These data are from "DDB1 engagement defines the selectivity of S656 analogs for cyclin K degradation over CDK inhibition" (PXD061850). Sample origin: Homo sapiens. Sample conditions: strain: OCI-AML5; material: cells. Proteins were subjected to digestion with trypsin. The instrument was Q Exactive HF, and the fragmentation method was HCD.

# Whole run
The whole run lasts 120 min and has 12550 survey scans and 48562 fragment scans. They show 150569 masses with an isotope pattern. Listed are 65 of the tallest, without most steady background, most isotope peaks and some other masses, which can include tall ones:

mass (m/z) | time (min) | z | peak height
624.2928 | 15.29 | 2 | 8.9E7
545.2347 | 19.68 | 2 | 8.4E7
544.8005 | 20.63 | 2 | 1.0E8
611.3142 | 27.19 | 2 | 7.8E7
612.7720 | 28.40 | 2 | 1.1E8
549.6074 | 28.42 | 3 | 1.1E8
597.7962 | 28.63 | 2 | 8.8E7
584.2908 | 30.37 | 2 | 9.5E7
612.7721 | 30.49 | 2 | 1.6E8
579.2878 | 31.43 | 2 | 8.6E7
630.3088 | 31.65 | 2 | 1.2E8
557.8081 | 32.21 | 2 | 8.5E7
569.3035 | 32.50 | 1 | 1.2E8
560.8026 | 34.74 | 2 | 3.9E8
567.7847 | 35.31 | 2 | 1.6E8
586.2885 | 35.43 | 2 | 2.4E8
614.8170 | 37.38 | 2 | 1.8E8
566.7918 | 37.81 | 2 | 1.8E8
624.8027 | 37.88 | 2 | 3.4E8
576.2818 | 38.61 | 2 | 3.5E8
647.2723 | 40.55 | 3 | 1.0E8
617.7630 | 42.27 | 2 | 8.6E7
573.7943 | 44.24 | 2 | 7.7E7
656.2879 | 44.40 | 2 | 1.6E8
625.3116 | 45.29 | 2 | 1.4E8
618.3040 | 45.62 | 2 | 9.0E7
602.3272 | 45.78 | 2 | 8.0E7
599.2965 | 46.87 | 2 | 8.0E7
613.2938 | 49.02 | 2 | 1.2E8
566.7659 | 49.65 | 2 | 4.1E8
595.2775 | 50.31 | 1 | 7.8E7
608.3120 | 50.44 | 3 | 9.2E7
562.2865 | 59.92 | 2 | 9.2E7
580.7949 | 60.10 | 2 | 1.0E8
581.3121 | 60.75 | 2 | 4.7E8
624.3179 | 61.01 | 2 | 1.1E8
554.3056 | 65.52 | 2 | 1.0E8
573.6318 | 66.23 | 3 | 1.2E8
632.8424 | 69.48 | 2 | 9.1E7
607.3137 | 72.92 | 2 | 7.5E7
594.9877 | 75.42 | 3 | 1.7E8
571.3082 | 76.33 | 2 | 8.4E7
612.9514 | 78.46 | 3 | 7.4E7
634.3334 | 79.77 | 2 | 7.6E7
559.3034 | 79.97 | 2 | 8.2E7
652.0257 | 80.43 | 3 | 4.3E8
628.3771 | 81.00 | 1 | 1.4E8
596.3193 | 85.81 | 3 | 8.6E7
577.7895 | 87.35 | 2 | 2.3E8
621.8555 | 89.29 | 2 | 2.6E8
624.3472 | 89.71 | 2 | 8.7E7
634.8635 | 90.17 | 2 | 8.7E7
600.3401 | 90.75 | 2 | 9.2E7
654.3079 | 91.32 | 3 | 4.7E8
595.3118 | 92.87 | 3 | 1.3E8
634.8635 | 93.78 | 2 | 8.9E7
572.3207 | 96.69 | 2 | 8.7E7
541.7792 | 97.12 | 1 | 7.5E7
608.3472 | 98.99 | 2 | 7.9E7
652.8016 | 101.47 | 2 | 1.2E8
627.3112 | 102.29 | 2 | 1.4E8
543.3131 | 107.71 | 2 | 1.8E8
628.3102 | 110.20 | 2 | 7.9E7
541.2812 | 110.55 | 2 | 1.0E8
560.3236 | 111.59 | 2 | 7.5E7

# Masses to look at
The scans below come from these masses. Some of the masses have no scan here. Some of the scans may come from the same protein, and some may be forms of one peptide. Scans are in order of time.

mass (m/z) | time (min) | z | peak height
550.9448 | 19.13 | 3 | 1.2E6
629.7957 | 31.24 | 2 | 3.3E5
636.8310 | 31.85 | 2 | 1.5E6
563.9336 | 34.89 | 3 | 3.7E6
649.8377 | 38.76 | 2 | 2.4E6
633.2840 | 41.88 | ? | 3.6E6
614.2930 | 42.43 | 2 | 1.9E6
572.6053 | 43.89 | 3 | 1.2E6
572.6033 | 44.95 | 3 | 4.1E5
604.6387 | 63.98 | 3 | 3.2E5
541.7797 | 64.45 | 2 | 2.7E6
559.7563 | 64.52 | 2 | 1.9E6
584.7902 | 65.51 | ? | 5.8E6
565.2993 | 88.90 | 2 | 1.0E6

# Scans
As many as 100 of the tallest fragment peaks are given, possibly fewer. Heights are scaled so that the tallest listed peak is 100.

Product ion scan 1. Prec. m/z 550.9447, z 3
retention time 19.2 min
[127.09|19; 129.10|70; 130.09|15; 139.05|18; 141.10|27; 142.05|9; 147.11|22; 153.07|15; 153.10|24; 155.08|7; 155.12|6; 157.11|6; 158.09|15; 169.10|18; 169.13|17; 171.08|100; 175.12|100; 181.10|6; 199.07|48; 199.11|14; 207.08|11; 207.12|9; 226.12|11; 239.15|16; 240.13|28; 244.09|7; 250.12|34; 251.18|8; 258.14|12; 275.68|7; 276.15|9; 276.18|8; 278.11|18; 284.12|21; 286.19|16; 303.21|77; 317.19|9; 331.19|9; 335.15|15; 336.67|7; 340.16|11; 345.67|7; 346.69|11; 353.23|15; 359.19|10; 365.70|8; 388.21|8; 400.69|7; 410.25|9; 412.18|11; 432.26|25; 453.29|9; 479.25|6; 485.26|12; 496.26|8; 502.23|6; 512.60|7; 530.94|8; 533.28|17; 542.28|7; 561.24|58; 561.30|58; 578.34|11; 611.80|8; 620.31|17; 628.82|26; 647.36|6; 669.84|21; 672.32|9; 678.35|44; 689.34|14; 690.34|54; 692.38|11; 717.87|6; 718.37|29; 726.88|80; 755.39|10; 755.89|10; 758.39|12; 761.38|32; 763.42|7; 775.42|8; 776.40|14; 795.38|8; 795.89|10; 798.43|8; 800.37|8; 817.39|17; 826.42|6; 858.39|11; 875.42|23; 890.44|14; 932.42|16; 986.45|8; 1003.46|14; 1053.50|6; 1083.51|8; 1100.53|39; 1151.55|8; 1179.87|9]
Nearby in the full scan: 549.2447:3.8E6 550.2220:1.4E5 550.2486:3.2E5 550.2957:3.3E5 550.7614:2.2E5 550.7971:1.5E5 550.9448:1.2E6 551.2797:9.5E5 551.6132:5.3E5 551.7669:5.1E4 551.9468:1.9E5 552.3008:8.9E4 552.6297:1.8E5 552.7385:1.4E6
Annotation: 127.09 -> GP-CO internal | 142.05 -> b_1 | 155.08 -> GP internal | 157.11 -> y_1-H2O | 158.09 -> y_1-NH3 | 171.08 -> a_2 | 175.12 -> y_1 | 199.07 -> b_2 | 226.12 -> PQ internal | 240.13 -> EK-H2O internal | 258.14 -> EK internal | 276.15 -> b_5(2+) | 278.11 -> b_3-H2O | 286.19 -> y_2-NH3 | 303.21 -> y_2 | 336.67 -> y_5-H2O(2+) | 340.16 -> PQN internal | 345.67 -> y_5(2+) | 353.23 -> PVR internal | 410.25 -> GPVR internal | 432.26 -> y_3 | 496.26 -> RPQN internal | 533.28 -> b_5-H2O | 561.30 -> y_4 | 578.34 -> PVRPQ internal | 620.31 -> y_10-NH3(2+) | 628.82 -> y_10(2+) | 669.84 -> y_11-NH3(2+) | 672.32 -> y_5-H2O | 678.35 -> y_11(2+) | 690.34 -> y_5 | 692.38 -> PVRPQN internal | 717.87 -> y_12-H2O(2+) | 718.37 -> y_12-NH3(2+) | 726.88 -> y_12(2+) | 755.39 -> y_13(2+) | 755.89 -> y_13(2+)+i | 758.39 -> b_7-H2O | 761.38 -> y_6 | 776.40 -> b_7 | 858.39 -> y_7-NH3 | 875.42 -> y_7 | 890.44 -> b_8 | 986.45 -> y_8-NH3 | 1083.51 -> y_9-NH3 | 1100.53 -> y_9
Candidates, best first: {"[Delta:H(2)C(2)]-DGPVRPQNAEEEKR": "90%"}
Protein: Zinc transporter SLC39A7 (SLC39A7, Q92504)

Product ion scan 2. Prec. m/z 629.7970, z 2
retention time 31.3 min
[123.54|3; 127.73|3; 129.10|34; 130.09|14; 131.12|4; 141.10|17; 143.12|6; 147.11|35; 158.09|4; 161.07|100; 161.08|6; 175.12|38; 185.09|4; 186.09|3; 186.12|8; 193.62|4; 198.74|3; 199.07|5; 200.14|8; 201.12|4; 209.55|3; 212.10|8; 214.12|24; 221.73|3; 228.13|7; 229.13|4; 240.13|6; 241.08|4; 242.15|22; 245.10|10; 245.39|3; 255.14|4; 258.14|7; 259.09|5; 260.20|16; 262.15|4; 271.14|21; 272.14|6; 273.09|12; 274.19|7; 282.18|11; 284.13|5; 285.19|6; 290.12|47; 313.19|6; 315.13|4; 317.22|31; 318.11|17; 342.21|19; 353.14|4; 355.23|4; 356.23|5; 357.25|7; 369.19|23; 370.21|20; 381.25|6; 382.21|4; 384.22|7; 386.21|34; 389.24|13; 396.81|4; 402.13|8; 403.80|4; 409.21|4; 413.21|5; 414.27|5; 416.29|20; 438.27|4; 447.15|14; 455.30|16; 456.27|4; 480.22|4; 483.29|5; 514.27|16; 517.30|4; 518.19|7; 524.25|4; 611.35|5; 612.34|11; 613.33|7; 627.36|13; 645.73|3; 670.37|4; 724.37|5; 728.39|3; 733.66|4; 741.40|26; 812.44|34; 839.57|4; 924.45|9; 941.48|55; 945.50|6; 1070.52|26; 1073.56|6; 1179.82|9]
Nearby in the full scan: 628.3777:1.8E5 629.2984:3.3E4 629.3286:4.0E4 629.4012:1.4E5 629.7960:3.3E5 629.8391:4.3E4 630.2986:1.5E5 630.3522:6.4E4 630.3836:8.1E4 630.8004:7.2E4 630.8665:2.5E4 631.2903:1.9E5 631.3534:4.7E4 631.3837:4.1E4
Annotation: 158.09 -> y_1-NH3 | 161.07 -> a_1 | 175.12 -> y_1 | 186.09 -> AN internal | 200.14 -> NI-CO internal | 212.10 -> PN internal | 228.13 -> NI internal | 241.08 -> EE-H2O internal | 242.15 -> IQ internal | 259.09 -> EE internal | 272.14 -> y_2-NH3 | 290.12 -> a_2 | 315.13 -> EAN internal | 318.11 -> b_2 | 369.19 -> y_3-NH3 | 386.21 -> y_3 | 447.15 -> b_3 | 514.27 -> y_4 | 518.19 -> b_4 | 627.36 -> y_5 | 724.37 -> y_6-NH3 | 741.40 -> y_6 | 812.44 -> y_7 | 924.45 -> y_8-NH3 | 941.48 -> y_8 | 1070.52 -> y_9
Candidates, best first: {"[Carbamidomethyl]-MEEANIQPNR": "85%", "M[Carbamidomethyl]EEANIQPNR": "5%"}
The fragments leave the site open.
Protein: Leucine-rich PPR motif-containing protein, mitochondrial (LRPPRC, P42704)

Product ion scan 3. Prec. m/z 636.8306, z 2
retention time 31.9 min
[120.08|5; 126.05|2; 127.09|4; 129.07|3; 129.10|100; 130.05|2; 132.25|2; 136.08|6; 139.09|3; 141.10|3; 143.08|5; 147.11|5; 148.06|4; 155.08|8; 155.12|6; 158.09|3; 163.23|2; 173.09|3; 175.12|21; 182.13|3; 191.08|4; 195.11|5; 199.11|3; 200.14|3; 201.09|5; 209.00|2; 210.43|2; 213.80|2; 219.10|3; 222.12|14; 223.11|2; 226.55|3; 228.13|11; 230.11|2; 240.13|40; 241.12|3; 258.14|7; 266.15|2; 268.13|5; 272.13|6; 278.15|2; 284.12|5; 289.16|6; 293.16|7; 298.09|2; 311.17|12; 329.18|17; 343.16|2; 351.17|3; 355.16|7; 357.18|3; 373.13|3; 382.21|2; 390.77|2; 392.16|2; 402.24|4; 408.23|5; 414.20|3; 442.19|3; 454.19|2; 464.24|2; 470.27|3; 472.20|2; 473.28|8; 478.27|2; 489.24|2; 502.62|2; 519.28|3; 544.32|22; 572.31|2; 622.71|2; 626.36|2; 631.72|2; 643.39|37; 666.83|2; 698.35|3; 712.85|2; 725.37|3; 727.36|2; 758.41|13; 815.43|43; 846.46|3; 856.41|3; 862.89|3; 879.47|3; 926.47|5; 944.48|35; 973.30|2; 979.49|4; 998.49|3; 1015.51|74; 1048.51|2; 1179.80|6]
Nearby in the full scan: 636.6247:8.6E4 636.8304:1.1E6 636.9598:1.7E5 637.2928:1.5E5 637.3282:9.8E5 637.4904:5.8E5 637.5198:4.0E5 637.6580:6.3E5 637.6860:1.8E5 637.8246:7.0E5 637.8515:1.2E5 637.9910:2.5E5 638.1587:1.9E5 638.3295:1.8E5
Annotation: 143.08 -> AA internal | 158.09 -> y_1-NH3 | 173.09 -> AE-CO internal | 175.12 -> y_1 | 200.14 -> KA internal | 201.09 -> AE internal | 228.13 -> LN internal | 240.13 -> b_2-H2O | 241.12 -> b_2-NH3 | 258.14 -> b_2 | 272.13 -> y_2-NH3 | 289.16 -> y_2 | 311.17 -> b_3-H2O | 329.18 -> b_3 | 343.16 -> GDVA internal | 357.18 -> DVAA internal | 373.13 -> AEGD internal | 402.24 -> y_3 | 473.28 -> y_4 | 544.32 -> y_5 | 572.31 -> y_11(2+) | 626.36 -> y_6-NH3 | 643.39 -> y_6 | 758.41 -> y_7 | 815.43 -> y_8 | 926.47 -> y_9-H2O | 944.48 -> y_9 | 998.49 -> y_10-NH3 | 1015.51 -> y_10
Candidates, best first: {"EKAEGDVAALNR": "99%"}
Protein: Tropomyosin alpha-4 chain (TPM4, P67936)

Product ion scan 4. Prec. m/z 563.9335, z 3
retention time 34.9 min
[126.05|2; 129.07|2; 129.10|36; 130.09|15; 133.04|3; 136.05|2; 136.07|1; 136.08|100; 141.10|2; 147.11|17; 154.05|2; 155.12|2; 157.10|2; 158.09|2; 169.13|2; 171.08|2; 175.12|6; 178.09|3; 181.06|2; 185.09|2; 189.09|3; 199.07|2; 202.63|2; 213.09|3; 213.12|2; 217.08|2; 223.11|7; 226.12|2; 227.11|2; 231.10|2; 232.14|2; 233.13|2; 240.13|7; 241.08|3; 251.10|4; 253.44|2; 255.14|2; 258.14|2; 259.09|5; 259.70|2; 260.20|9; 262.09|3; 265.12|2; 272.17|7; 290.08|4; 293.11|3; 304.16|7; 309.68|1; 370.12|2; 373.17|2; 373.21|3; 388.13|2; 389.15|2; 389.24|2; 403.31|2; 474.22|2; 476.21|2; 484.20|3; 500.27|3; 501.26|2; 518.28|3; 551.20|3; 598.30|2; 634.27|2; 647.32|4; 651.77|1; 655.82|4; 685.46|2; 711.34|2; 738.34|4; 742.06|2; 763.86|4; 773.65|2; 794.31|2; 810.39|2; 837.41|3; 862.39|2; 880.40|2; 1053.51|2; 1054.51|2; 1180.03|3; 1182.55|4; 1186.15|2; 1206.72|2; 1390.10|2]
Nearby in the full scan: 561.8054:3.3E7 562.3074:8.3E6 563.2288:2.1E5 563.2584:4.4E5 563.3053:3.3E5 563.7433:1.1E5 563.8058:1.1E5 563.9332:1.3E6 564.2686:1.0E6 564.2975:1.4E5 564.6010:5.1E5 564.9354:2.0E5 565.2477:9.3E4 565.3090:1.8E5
Annotation: 129.10 -> y_1-H2O | 130.09 -> y_1-NH3 | 136.08 -> Imm-Y | 147.11 -> y_1 | 189.09 -> SE-CO internal | 199.07 -> SE-H2O internal | 217.08 -> SE internal | 223.11 -> a_2 | 231.10 -> EE-CO internal | 240.13 -> EK-H2O internal | 241.08 -> EE-H2O internal | 251.10 -> b_2 | 258.14 -> EK internal | 259.09 -> EE internal | 260.20 -> y_2 | 265.12 -> YE-CO internal | 293.11 -> YE internal | 370.12 -> EEE-H2O internal | 373.17 -> KED internal | 388.13 -> EEE internal | 389.24 -> y_3 | 474.22 -> SEKE internal | 500.27 -> y_4-H2O | 501.26 -> KEDK internal | 518.28 -> y_4 | 551.20 -> YEEE internal | 647.32 -> y_5 | 655.82 -> y_10(2+) | 711.34 -> y_11-H2O(2+) | 763.86 -> y_12(2+) | 810.39 -> y_6 | 862.39 -> b_7-H2O | 880.40 -> b_7 | 1053.51 -> y_8 | 1054.51 -> y_8+i | 1182.55 -> y_9
Candidates, best first: {"YSEKEDKYEEEIK": "99%"}
Protein: Tropomyosin alpha-4 chain (TPM4, P67936)

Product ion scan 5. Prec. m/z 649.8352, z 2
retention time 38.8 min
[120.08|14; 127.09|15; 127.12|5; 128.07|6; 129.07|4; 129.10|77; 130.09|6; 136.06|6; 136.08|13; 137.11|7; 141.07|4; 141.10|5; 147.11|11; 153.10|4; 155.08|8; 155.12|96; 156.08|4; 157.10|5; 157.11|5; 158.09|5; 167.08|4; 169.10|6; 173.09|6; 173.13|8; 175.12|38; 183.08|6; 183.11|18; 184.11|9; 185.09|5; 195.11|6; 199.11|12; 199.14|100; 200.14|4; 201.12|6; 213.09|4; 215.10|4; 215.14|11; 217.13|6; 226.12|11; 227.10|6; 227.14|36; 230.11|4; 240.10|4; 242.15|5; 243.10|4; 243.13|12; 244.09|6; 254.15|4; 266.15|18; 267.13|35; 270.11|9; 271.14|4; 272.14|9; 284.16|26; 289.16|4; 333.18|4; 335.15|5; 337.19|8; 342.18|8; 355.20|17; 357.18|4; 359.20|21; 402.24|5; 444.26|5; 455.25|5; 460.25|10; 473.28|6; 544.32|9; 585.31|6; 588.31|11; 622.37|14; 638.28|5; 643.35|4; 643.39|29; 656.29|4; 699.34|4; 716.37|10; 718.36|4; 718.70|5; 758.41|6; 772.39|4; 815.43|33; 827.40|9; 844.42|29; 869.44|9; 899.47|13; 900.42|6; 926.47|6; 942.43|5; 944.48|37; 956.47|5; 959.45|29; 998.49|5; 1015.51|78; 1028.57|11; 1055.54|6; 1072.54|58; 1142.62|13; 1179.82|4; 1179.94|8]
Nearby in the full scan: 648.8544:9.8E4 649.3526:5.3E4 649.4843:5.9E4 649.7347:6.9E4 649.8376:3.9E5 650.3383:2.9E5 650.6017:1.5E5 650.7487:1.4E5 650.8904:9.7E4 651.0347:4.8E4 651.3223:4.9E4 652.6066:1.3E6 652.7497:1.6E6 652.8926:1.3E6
Against scan 3, this peptide measures about 26.01 Da heavier. Shared peaks include scan 3's y_3, y_4, y_5, y_6, y_7, y_8, y_9 and y_10. Shifted by that mass: that scan's b_2 to 284.16, b_3 to 355.20.
Annotation: 128.07 -> a_1 | 157.11 -> y_1-H2O | 158.09 -> y_1-NH3 | 175.12 -> y_1 | 242.15 -> VAA internal | 266.15 -> b_2-H2O | 267.13 -> b_2-NH3 | 272.14 -> y_2-NH3 | 284.16 -> b_2 | 289.16 -> y_2 | 337.19 -> b_3-H2O | 355.20 -> b_3 | 357.18 -> DVAA internal | 402.24 -> y_3 | 473.28 -> y_4 | 544.32 -> y_5 | 638.28 -> b_6-H2O | 643.39 -> y_6 | 656.29 -> b_6 | 758.41 -> y_7 | 815.43 -> y_8 | 926.47 -> y_9-H2O | 944.48 -> y_9 | 998.49 -> y_10-NH3 | 1015.51 -> y_10
Candidates, best first: {"[Delta:H(2)C(2)]-EKAEGDVAALNR": "75%", "other": "25%"}
Protein: Tropomyosin alpha-4 chain (TPM4, P67936), if the peptide is right

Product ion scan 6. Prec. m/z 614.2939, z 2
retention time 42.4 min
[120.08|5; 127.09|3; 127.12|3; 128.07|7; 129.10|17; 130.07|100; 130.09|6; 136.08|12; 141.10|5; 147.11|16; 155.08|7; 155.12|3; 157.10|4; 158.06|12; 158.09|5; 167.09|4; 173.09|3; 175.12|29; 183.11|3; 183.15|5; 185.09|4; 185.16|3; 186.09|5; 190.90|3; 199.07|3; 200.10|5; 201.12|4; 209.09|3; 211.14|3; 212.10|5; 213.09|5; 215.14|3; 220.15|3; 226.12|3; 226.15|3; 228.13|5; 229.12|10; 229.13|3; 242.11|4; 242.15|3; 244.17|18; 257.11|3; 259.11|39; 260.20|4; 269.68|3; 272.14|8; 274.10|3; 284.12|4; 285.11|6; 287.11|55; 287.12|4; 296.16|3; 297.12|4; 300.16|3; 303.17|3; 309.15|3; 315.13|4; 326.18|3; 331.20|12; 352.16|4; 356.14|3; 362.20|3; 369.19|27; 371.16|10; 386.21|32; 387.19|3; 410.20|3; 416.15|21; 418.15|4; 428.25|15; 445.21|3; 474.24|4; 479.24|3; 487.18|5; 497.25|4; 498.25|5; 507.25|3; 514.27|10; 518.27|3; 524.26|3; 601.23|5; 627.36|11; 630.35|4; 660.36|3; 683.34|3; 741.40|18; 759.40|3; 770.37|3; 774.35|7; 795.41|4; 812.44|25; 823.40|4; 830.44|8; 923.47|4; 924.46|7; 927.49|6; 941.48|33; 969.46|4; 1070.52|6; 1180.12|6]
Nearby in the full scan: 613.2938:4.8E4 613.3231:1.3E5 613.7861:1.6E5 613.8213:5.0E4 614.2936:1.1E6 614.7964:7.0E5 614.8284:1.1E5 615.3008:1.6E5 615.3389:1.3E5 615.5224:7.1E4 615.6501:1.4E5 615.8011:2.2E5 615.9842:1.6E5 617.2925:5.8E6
Compared with scan 2, the neutral mass is about 31.01 Da lighter. The peaks in common include that scan's y_1, y_3, y_4, y_5, y_6, y_7, y_8 and y_9. Shifted by that mass: that scan's b_2 to 287.11, b_3 to 416.15, b_4 to 487.18.
Annotation: 130.07 -> a_1 | 158.06 -> b_1 | 158.09 -> y_1-NH3 | 175.12 -> y_1 | 186.09 -> AN internal | 212.10 -> PN internal | 226.12 -> QP internal | 228.13 -> NI internal | 242.15 -> IQ internal | 259.11 -> a_2 | 272.14 -> y_2-NH3 | 287.11 -> b_2 | 297.12 -> EAN-H2O internal | 315.13 -> EAN internal | 369.19 -> y_3-NH3 | 386.21 -> y_3 | 416.15 -> b_3 | 487.18 -> b_4 | 497.25 -> y_4-NH3 | 514.27 -> y_4 | 601.23 -> b_5 | 627.36 -> y_5 | 741.40 -> y_6 | 795.41 -> y_7-NH3 | 812.44 -> y_7 | 923.47 -> y_8-H2O | 924.46 -> y_8-NH3 | 941.48 -> y_8 | 1070.52 -> y_9
Candidates, best first: {"[Delta:H(2)C(2)]-MEEANIQPNR": "90%"}
Protein: Leucine-rich PPR motif-containing protein, mitochondrial (LRPPRC, P42704)

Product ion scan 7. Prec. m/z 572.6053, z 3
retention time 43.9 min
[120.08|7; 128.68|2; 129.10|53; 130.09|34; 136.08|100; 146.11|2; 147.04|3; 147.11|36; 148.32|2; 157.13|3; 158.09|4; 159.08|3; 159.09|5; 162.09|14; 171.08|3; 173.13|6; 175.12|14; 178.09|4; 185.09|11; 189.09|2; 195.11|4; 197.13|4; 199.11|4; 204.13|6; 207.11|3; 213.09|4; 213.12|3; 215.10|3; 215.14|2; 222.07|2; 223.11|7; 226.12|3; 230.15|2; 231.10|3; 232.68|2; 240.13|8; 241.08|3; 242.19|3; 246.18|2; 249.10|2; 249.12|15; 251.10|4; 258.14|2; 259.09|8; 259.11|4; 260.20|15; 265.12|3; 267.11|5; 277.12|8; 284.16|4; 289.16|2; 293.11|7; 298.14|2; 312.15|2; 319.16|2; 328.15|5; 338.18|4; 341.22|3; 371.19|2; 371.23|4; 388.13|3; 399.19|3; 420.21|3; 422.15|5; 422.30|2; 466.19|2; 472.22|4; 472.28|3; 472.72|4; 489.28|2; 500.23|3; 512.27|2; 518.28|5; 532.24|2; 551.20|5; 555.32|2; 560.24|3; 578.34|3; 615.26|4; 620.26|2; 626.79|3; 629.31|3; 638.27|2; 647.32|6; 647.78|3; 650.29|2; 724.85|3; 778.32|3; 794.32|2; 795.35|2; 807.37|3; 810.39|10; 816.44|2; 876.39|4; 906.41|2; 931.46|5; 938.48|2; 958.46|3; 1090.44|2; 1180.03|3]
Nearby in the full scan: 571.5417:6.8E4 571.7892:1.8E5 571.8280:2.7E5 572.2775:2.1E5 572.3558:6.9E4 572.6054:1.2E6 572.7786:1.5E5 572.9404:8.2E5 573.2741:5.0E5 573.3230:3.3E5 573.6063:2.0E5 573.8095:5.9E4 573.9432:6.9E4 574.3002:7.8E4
Relative to scan 4, this peptide measures about 26.02 Da heavier. Shared peaks include that scan's y_1, y_2, y_4, y_5 and y_6. Moved by the same mass: that scan's b_2 to 277.12, b_7 to 906.41.
Annotation: 129.10 -> y_1-H2O | 130.09 -> y_1-NH3 | 136.08 -> Imm-Y | 147.11 -> y_1 | 162.09 -> a_1 | 230.15 -> EK-CO internal | 231.10 -> EE-CO internal | 240.13 -> EK-H2O internal | 241.08 -> EE-H2O internal | 242.19 -> y_2-H2O | 249.12 -> a_2 | 258.14 -> EK internal | 259.09 -> EE internal | 259.11 -> b_2-H2O | 260.20 -> y_2 | 265.12 -> YE-CO internal | 277.12 -> b_2 | 293.11 -> YE internal | 371.23 -> y_3-H2O | 388.13 -> EEE internal | 422.15 -> YEE internal | 518.28 -> y_4 | 551.20 -> YEEE internal | 629.31 -> y_5-H2O | 647.32 -> y_5 | 778.32 -> b_6 | 810.39 -> y_6 | 906.41 -> b_7 | 938.48 -> y_7
Candidates, best first: {"[Delta:H(2)C(2)]-YSEKEDKYEEEIK": "85%", "other": "15%"}
Protein: Tropomyosin alpha-4 chain (TPM4, P67936)

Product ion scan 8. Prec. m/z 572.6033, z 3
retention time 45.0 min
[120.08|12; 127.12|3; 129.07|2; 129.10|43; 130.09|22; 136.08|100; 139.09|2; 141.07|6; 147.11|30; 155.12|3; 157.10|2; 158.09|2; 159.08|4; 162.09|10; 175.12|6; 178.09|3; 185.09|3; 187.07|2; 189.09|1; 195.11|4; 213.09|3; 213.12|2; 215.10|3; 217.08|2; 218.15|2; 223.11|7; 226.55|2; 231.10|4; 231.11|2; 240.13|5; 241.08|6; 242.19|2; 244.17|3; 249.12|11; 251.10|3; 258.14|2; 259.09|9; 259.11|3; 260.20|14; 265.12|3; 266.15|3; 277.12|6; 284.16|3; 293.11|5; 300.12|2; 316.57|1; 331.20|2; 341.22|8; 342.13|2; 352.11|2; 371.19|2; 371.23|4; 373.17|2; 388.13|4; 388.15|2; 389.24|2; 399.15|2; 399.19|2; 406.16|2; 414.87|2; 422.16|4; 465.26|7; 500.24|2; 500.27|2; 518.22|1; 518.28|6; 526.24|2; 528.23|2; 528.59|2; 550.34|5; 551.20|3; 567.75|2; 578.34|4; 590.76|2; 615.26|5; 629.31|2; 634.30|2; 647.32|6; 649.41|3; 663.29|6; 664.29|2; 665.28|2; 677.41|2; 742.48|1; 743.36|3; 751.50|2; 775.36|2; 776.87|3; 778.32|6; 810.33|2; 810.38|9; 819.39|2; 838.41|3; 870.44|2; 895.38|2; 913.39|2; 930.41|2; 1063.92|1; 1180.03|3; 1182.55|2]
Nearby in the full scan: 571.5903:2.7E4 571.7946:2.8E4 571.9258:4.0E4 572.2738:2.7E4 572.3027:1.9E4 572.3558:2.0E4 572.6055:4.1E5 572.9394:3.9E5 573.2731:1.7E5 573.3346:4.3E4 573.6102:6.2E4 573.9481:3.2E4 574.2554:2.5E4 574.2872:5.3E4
Same precursor as scan 7. Recurring here: scan 7's b_2, b_6, y_1, y_2, y_4, y_5 and y_6.
Annotation: 129.10 -> y_1-H2O | 130.09 -> y_1-NH3 | 136.08 -> Imm-Y | 147.11 -> y_1 | 162.09 -> a_1 | 189.09 -> SE-CO internal | 217.08 -> SE internal | 231.10 -> EE-CO internal | 240.13 -> EK-H2O internal | 241.08 -> EE-H2O internal | 242.19 -> y_2-H2O | 249.12 -> a_2 | 258.14 -> EK internal | 259.09 -> EE internal | 259.11 -> b_2-H2O | 260.20 -> y_2 | 265.12 -> YE-CO internal | 277.12 -> b_2 | 293.11 -> YE internal | 371.23 -> y_3-H2O | 373.17 -> KED internal | 388.13 -> EEE internal | 388.15 -> b_3-H2O | 389.24 -> y_3 | 406.16 -> b_3 | 422.16 -> YEE internal | 500.27 -> y_4-H2O | 518.28 -> y_4 | 526.24 -> b_8-H2O(2+) | 551.20 -> YEEE internal | 590.76 -> b_9-H2O(2+) | 629.31 -> y_5-H2O | 647.32 -> y_5 | 663.29 -> b_5 | 664.29 -> b_10(2+) | 778.32 -> b_6 | 810.38 -> y_6 | 1182.55 -> y_9
Candidates, best first: {"[Delta:H(2)C(2)]-YSEKEDKYEEEIK": "80%", "other": "20%"}
Protein: Tropomyosin alpha-4 chain (TPM4, P67936), if the peptide is right

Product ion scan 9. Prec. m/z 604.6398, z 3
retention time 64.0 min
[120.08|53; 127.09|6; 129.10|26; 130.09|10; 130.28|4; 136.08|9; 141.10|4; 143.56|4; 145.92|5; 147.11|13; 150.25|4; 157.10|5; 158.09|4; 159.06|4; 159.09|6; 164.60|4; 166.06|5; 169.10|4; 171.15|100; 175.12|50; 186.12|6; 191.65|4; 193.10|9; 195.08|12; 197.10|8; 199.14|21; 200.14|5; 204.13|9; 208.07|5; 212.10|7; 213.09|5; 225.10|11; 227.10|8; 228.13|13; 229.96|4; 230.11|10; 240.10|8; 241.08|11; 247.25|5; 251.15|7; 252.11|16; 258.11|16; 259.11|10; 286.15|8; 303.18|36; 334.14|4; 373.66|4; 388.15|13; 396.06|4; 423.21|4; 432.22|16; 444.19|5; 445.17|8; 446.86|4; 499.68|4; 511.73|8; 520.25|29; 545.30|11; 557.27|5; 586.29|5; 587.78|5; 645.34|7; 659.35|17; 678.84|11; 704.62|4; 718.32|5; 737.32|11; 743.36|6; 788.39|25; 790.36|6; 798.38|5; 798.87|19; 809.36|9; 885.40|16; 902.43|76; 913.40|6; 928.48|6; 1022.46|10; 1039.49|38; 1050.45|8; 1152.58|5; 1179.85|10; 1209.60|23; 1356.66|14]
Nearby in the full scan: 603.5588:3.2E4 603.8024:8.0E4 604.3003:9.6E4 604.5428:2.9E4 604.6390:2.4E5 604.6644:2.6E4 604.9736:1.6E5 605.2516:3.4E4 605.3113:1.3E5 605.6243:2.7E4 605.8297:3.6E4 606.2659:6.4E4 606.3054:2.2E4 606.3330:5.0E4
Annotation: 120.08 -> Imm-F | 158.09 -> y_1-NH3 | 171.15 -> a_2 | 175.12 -> y_1 | 199.14 -> b_2 | 200.14 -> VQ-CO internal | 228.13 -> VQ internal | 230.11 -> QE-CO internal | 240.10 -> QE-H2O internal | 251.15 -> LH internal | 252.11 -> HN internal | 258.11 -> QE internal | 286.15 -> y_2-NH3 | 303.18 -> y_2 | 334.14 -> EFG internal | 432.22 -> y_3 | 511.73 -> y_8-NH3(2+) | 520.25 -> y_8(2+) | 545.30 -> y_4 | 586.29 -> b_5-NH3 | 659.35 -> y_5 | 678.84 -> y_11(2+) | 743.36 -> y_12(2+) | 788.39 -> y_6 | 798.38 -> y_13-H2O(2+) | 798.87 -> y_13-NH3(2+) | 885.40 -> y_7-NH3 | 902.43 -> y_7 | 1022.46 -> y_8-NH3 | 1039.49 -> y_8 | 1152.58 -> y_9 | 1209.60 -> y_10 | 1356.66 -> y_11
Candidates, best first: {"VVQEFGLHNENLEQR": "99%"}
Protein: Terminal uridylyltransferase 7 (TUT7, Q5VYS8)

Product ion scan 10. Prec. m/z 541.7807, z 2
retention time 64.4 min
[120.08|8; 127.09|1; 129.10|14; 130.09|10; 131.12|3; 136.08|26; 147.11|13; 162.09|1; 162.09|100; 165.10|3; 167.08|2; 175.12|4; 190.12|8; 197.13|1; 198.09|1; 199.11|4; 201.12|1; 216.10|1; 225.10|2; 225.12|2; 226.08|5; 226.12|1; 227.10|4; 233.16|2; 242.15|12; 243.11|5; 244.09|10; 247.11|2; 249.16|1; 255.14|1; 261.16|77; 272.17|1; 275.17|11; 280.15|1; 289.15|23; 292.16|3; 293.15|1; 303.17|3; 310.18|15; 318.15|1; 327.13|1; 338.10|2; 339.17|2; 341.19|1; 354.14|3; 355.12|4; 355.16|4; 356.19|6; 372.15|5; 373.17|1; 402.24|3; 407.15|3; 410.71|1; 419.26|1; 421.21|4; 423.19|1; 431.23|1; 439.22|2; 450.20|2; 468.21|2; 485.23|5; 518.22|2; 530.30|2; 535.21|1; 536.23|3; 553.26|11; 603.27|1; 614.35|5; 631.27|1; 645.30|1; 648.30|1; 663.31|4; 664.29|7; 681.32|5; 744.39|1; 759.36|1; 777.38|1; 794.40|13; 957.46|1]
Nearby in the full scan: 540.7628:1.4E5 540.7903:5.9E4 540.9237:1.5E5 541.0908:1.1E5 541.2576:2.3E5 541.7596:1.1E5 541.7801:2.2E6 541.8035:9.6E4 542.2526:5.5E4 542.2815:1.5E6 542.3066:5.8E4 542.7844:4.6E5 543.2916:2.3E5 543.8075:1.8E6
Annotation: 129.10 -> y_1-H2O | 130.09 -> y_1-NH3 | 136.08 -> Imm-Y | 147.11 -> y_1 | 216.10 -> NE-CO internal | 226.08 -> NE-H2O internal | 242.15 -> LQ internal | 243.11 -> QN internal | 244.09 -> NE internal | 261.16 -> a_2 | 289.15 -> b_2 | 292.16 -> y_2-H2O | 293.15 -> y_2-NH3 | 310.18 -> y_2 | 354.14 -> QNE-H2O internal | 356.19 -> LQN internal | 372.15 -> QNE internal | 402.24 -> b_3 | 407.15 -> NEY internal | 421.21 -> y_3-H2O | 439.22 -> y_3 | 485.23 -> LQNE internal | 530.30 -> b_4 | 535.21 -> QNEY internal | 536.23 -> y_4-NH3 | 553.26 -> y_4 | 663.31 -> y_5-H2O | 664.29 -> y_5-NH3 | 681.32 -> y_5 | 777.38 -> y_6-NH3 | 794.40 -> y_6 | 957.46 -> y_7
Candidates, best first: {"[Delta:H(2)C(2)]-VYLQNEYK": "90%"}
Protein: Leucine-rich PPR motif-containing protein, mitochondrial (LRPPRC, P42704)

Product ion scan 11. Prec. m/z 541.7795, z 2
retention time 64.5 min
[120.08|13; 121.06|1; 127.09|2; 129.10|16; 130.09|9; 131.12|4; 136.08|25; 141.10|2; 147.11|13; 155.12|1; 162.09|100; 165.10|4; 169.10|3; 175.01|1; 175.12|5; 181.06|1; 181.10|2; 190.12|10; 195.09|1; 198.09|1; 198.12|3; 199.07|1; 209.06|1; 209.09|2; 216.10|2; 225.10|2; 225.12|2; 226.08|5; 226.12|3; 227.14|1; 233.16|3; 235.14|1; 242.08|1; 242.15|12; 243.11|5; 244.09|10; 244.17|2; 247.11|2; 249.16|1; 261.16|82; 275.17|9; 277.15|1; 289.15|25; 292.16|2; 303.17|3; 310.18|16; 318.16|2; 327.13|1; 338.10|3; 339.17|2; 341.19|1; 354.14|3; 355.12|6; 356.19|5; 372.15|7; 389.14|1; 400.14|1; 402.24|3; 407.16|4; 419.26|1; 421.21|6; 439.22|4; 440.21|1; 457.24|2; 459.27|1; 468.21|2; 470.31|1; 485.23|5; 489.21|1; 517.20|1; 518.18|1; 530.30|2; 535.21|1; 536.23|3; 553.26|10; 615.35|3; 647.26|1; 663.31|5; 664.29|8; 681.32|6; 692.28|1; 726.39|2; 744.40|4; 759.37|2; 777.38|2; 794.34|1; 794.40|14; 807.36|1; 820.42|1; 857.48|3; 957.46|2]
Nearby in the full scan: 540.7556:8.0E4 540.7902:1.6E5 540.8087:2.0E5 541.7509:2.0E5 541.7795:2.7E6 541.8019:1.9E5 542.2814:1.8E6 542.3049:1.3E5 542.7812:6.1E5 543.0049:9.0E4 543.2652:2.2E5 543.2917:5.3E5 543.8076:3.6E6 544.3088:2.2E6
Same precursor as scan 10 and at about the same time. Recurring here: scan 10's b_4, y_1, y_2, y_3, y_4, y_5, y_6 and y_7.
Annotation: 129.10 -> y_1-H2O | 130.09 -> y_1-NH3 | 136.08 -> Imm-Y | 147.11 -> y_1 | 216.10 -> NE-CO internal | 226.08 -> NE-H2O internal | 242.15 -> LQ internal | 243.11 -> QN internal | 244.09 -> NE internal | 249.16 -> YL-CO internal | 261.16 -> a_2 | 277.15 -> YL internal | 289.15 -> b_2 | 292.16 -> y_2-H2O | 310.18 -> y_2 | 354.14 -> QNE-H2O internal | 356.19 -> LQN internal | 372.15 -> QNE internal | 389.14 -> NEY-H2O internal | 402.24 -> b_3 | 407.16 -> NEY internal | 421.21 -> y_3-H2O | 439.22 -> y_3 | 485.23 -> LQNE internal | 530.30 -> b_4 | 535.21 -> QNEY internal | 536.23 -> y_4-NH3 | 553.26 -> y_4 | 663.31 -> y_5-H2O | 664.29 -> y_5-NH3 | 681.32 -> y_5 | 777.38 -> y_6-NH3 | 794.40 -> y_6 | 957.46 -> y_7
Candidates, best first: {"[Delta:H(2)C(2)]-VYLQNEYK": "90%"}
Protein: Leucine-rich PPR motif-containing protein, mitochondrial (LRPPRC, P42704)

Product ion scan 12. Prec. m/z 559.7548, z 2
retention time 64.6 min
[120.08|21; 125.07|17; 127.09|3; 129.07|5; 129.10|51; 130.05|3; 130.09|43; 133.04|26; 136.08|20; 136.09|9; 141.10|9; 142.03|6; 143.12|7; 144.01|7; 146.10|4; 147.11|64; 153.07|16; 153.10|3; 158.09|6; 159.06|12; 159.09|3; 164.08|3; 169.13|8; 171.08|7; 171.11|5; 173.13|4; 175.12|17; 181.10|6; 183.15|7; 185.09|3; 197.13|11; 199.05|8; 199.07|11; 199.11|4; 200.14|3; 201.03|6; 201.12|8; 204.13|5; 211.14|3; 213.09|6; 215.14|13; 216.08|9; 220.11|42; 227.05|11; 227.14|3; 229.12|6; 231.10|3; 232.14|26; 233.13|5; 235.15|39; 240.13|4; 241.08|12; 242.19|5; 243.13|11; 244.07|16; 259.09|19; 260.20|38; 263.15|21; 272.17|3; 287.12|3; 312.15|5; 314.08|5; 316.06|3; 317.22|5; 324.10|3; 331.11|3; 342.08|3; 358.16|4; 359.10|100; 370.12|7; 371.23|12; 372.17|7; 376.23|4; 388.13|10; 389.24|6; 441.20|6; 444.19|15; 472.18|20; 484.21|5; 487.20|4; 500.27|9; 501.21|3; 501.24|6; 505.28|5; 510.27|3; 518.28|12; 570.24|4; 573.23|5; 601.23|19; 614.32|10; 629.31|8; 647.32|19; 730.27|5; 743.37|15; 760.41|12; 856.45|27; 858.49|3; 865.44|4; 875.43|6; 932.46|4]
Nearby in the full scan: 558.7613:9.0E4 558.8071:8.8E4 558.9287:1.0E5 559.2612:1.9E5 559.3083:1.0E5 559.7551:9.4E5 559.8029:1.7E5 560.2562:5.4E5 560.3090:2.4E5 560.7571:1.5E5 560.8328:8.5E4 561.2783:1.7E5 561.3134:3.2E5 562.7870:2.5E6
Annotation: 129.10 -> y_1-H2O | 130.09 -> y_1-NH3 | 133.04 -> Imm-C(cam) | 147.11 -> y_1 | 159.06 -> a_1 | 216.08 -> a_2 | 242.19 -> y_2-H2O | 244.07 -> b_2 | 260.20 -> y_2 | 331.11 -> a_3 | 358.16 -> DLE internal | 359.10 -> b_3 | 370.12 -> EEE-H2O internal | 371.23 -> y_3-H2O | 372.17 -> LEE internal | 388.13 -> EEE internal | 389.24 -> y_3 | 444.19 -> a_4 | 472.18 -> b_4 | 487.20 -> DLEE internal | 500.27 -> y_4-H2O | 501.21 -> LEEE internal | 518.28 -> y_4 | 573.23 -> a_5 | 601.23 -> b_5 | 629.31 -> y_5-H2O | 647.32 -> y_5 | 730.27 -> b_6 | 760.41 -> y_6 | 875.43 -> y_7 | 932.46 -> y_8
Candidates, best first: {"[Delta:H(2)C(2)]-C[Carbamidomethyl]GDLEEELK": "90%"}
Protein: Tropomyosin alpha-4 chain (TPM4, P67936) (or a close relative)

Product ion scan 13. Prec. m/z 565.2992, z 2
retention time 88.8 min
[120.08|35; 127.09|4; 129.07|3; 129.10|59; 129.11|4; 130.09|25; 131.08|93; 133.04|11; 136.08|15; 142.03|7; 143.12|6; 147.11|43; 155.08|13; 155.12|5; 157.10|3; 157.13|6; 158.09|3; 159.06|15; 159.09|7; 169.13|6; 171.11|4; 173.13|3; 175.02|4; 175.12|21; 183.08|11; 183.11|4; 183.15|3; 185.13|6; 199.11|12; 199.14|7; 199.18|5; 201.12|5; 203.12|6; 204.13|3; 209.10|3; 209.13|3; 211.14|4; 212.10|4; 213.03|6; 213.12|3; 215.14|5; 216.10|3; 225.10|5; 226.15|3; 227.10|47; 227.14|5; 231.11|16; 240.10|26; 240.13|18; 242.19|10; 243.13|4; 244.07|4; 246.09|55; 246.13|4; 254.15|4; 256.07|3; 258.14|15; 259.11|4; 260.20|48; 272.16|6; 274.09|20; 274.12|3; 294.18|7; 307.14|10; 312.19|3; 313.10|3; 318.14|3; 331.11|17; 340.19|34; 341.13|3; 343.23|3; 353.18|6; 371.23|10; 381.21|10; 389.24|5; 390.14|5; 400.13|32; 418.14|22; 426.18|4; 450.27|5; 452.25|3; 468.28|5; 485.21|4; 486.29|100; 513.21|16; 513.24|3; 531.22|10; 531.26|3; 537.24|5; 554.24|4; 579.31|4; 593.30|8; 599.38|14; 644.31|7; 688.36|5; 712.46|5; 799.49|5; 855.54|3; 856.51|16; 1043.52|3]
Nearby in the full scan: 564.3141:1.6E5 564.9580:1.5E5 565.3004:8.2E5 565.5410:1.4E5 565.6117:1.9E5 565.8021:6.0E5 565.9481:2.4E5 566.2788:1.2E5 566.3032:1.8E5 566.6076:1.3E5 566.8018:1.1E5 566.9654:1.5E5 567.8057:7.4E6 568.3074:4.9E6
Annotation: 129.10 -> y_1-H2O | 130.09 -> y_1-NH3 | 133.04 -> Imm-C(cam) | 147.11 -> y_1 | 240.13 -> GSL-H2O internal | 242.19 -> y_2-H2O | 246.09 -> a_2 | 256.07 -> b_2-H2O | 258.14 -> GSL internal | 260.20 -> y_2 | 274.09 -> b_2 | 313.10 -> b_3-H2O | 331.11 -> b_3 | 340.19 -> LPE internal | 371.23 -> y_3-H2O | 389.24 -> y_3 | 390.14 -> a_4 | 400.13 -> b_4-H2O | 418.14 -> b_4 | 468.28 -> y_4-H2O | 486.29 -> y_4 | 513.21 -> b_5-H2O | 531.22 -> b_5 | 599.38 -> y_5 | 644.31 -> b_6 | 712.46 -> y_6 | 799.49 -> y_7 | 856.51 -> y_8
Candidates, best first: {"[Delta:H(2)C(2)]-SC[Carbamidomethyl]GSLLPELK": "90%"}
Protein: Leucine-rich PPR motif-containing protein, mitochondrial (LRPPRC, P42704)

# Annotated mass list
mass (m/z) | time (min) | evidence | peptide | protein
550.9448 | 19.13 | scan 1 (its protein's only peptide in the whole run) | [Delta:H(2)C(2)]-DGPVRPQNAEEEKR | SLC39A7 (rests on one peptide)
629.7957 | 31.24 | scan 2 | [Carbamidomethyl]-MEEANIQPNR (site uncertain) | LRPPRC
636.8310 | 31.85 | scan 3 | EKAEGDVAALNR | TPM4
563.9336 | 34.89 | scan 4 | YSEKEDKYEEEIK | TPM4
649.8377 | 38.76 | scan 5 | [Delta:H(2)C(2)]-EKAEGDVAALNR (uncertain) | TPM4, if the peptide is right
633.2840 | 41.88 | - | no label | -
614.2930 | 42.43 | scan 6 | [Delta:H(2)C(2)]-MEEANIQPNR | LRPPRC
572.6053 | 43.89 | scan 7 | [Delta:H(2)C(2)]-YSEKEDKYEEEIK | TPM4
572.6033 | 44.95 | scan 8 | [Delta:H(2)C(2)]-YSEKEDKYEEEIK (uncertain) | TPM4, if the peptide is right
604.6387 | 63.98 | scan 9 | VVQEFGLHNENLEQR | TUT7
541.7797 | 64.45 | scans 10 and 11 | [Delta:H(2)C(2)]-VYLQNEYK | LRPPRC
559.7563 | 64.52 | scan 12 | [Delta:H(2)C(2)]-C[Carbamidomethyl]GDLEEELK | TPM4 (or a close relative)
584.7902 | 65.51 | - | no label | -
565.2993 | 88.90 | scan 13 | [Delta:H(2)C(2)]-SC[Carbamidomethyl]GSLLPELK | LRPPRC

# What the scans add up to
- Scans 2, 6, 10, 11 and 13: 3 peptides of Leucine-rich PPR motif-containing protein, mitochondrial (LRPPRC, P42704). These scans cover residues 129-138, 171-178 and 188-197 of its 1394 residues.
- Scans 3, 4, 7 and 12: 3 peptides of Tropomyosin alpha-4 chain (TPM4, P67936). These scans cover residues 43-54, 154-162 and 178-190 of its 248 residues. 1 of the peptides could also come from a close relative. Scans 5 and 8 may belong here too.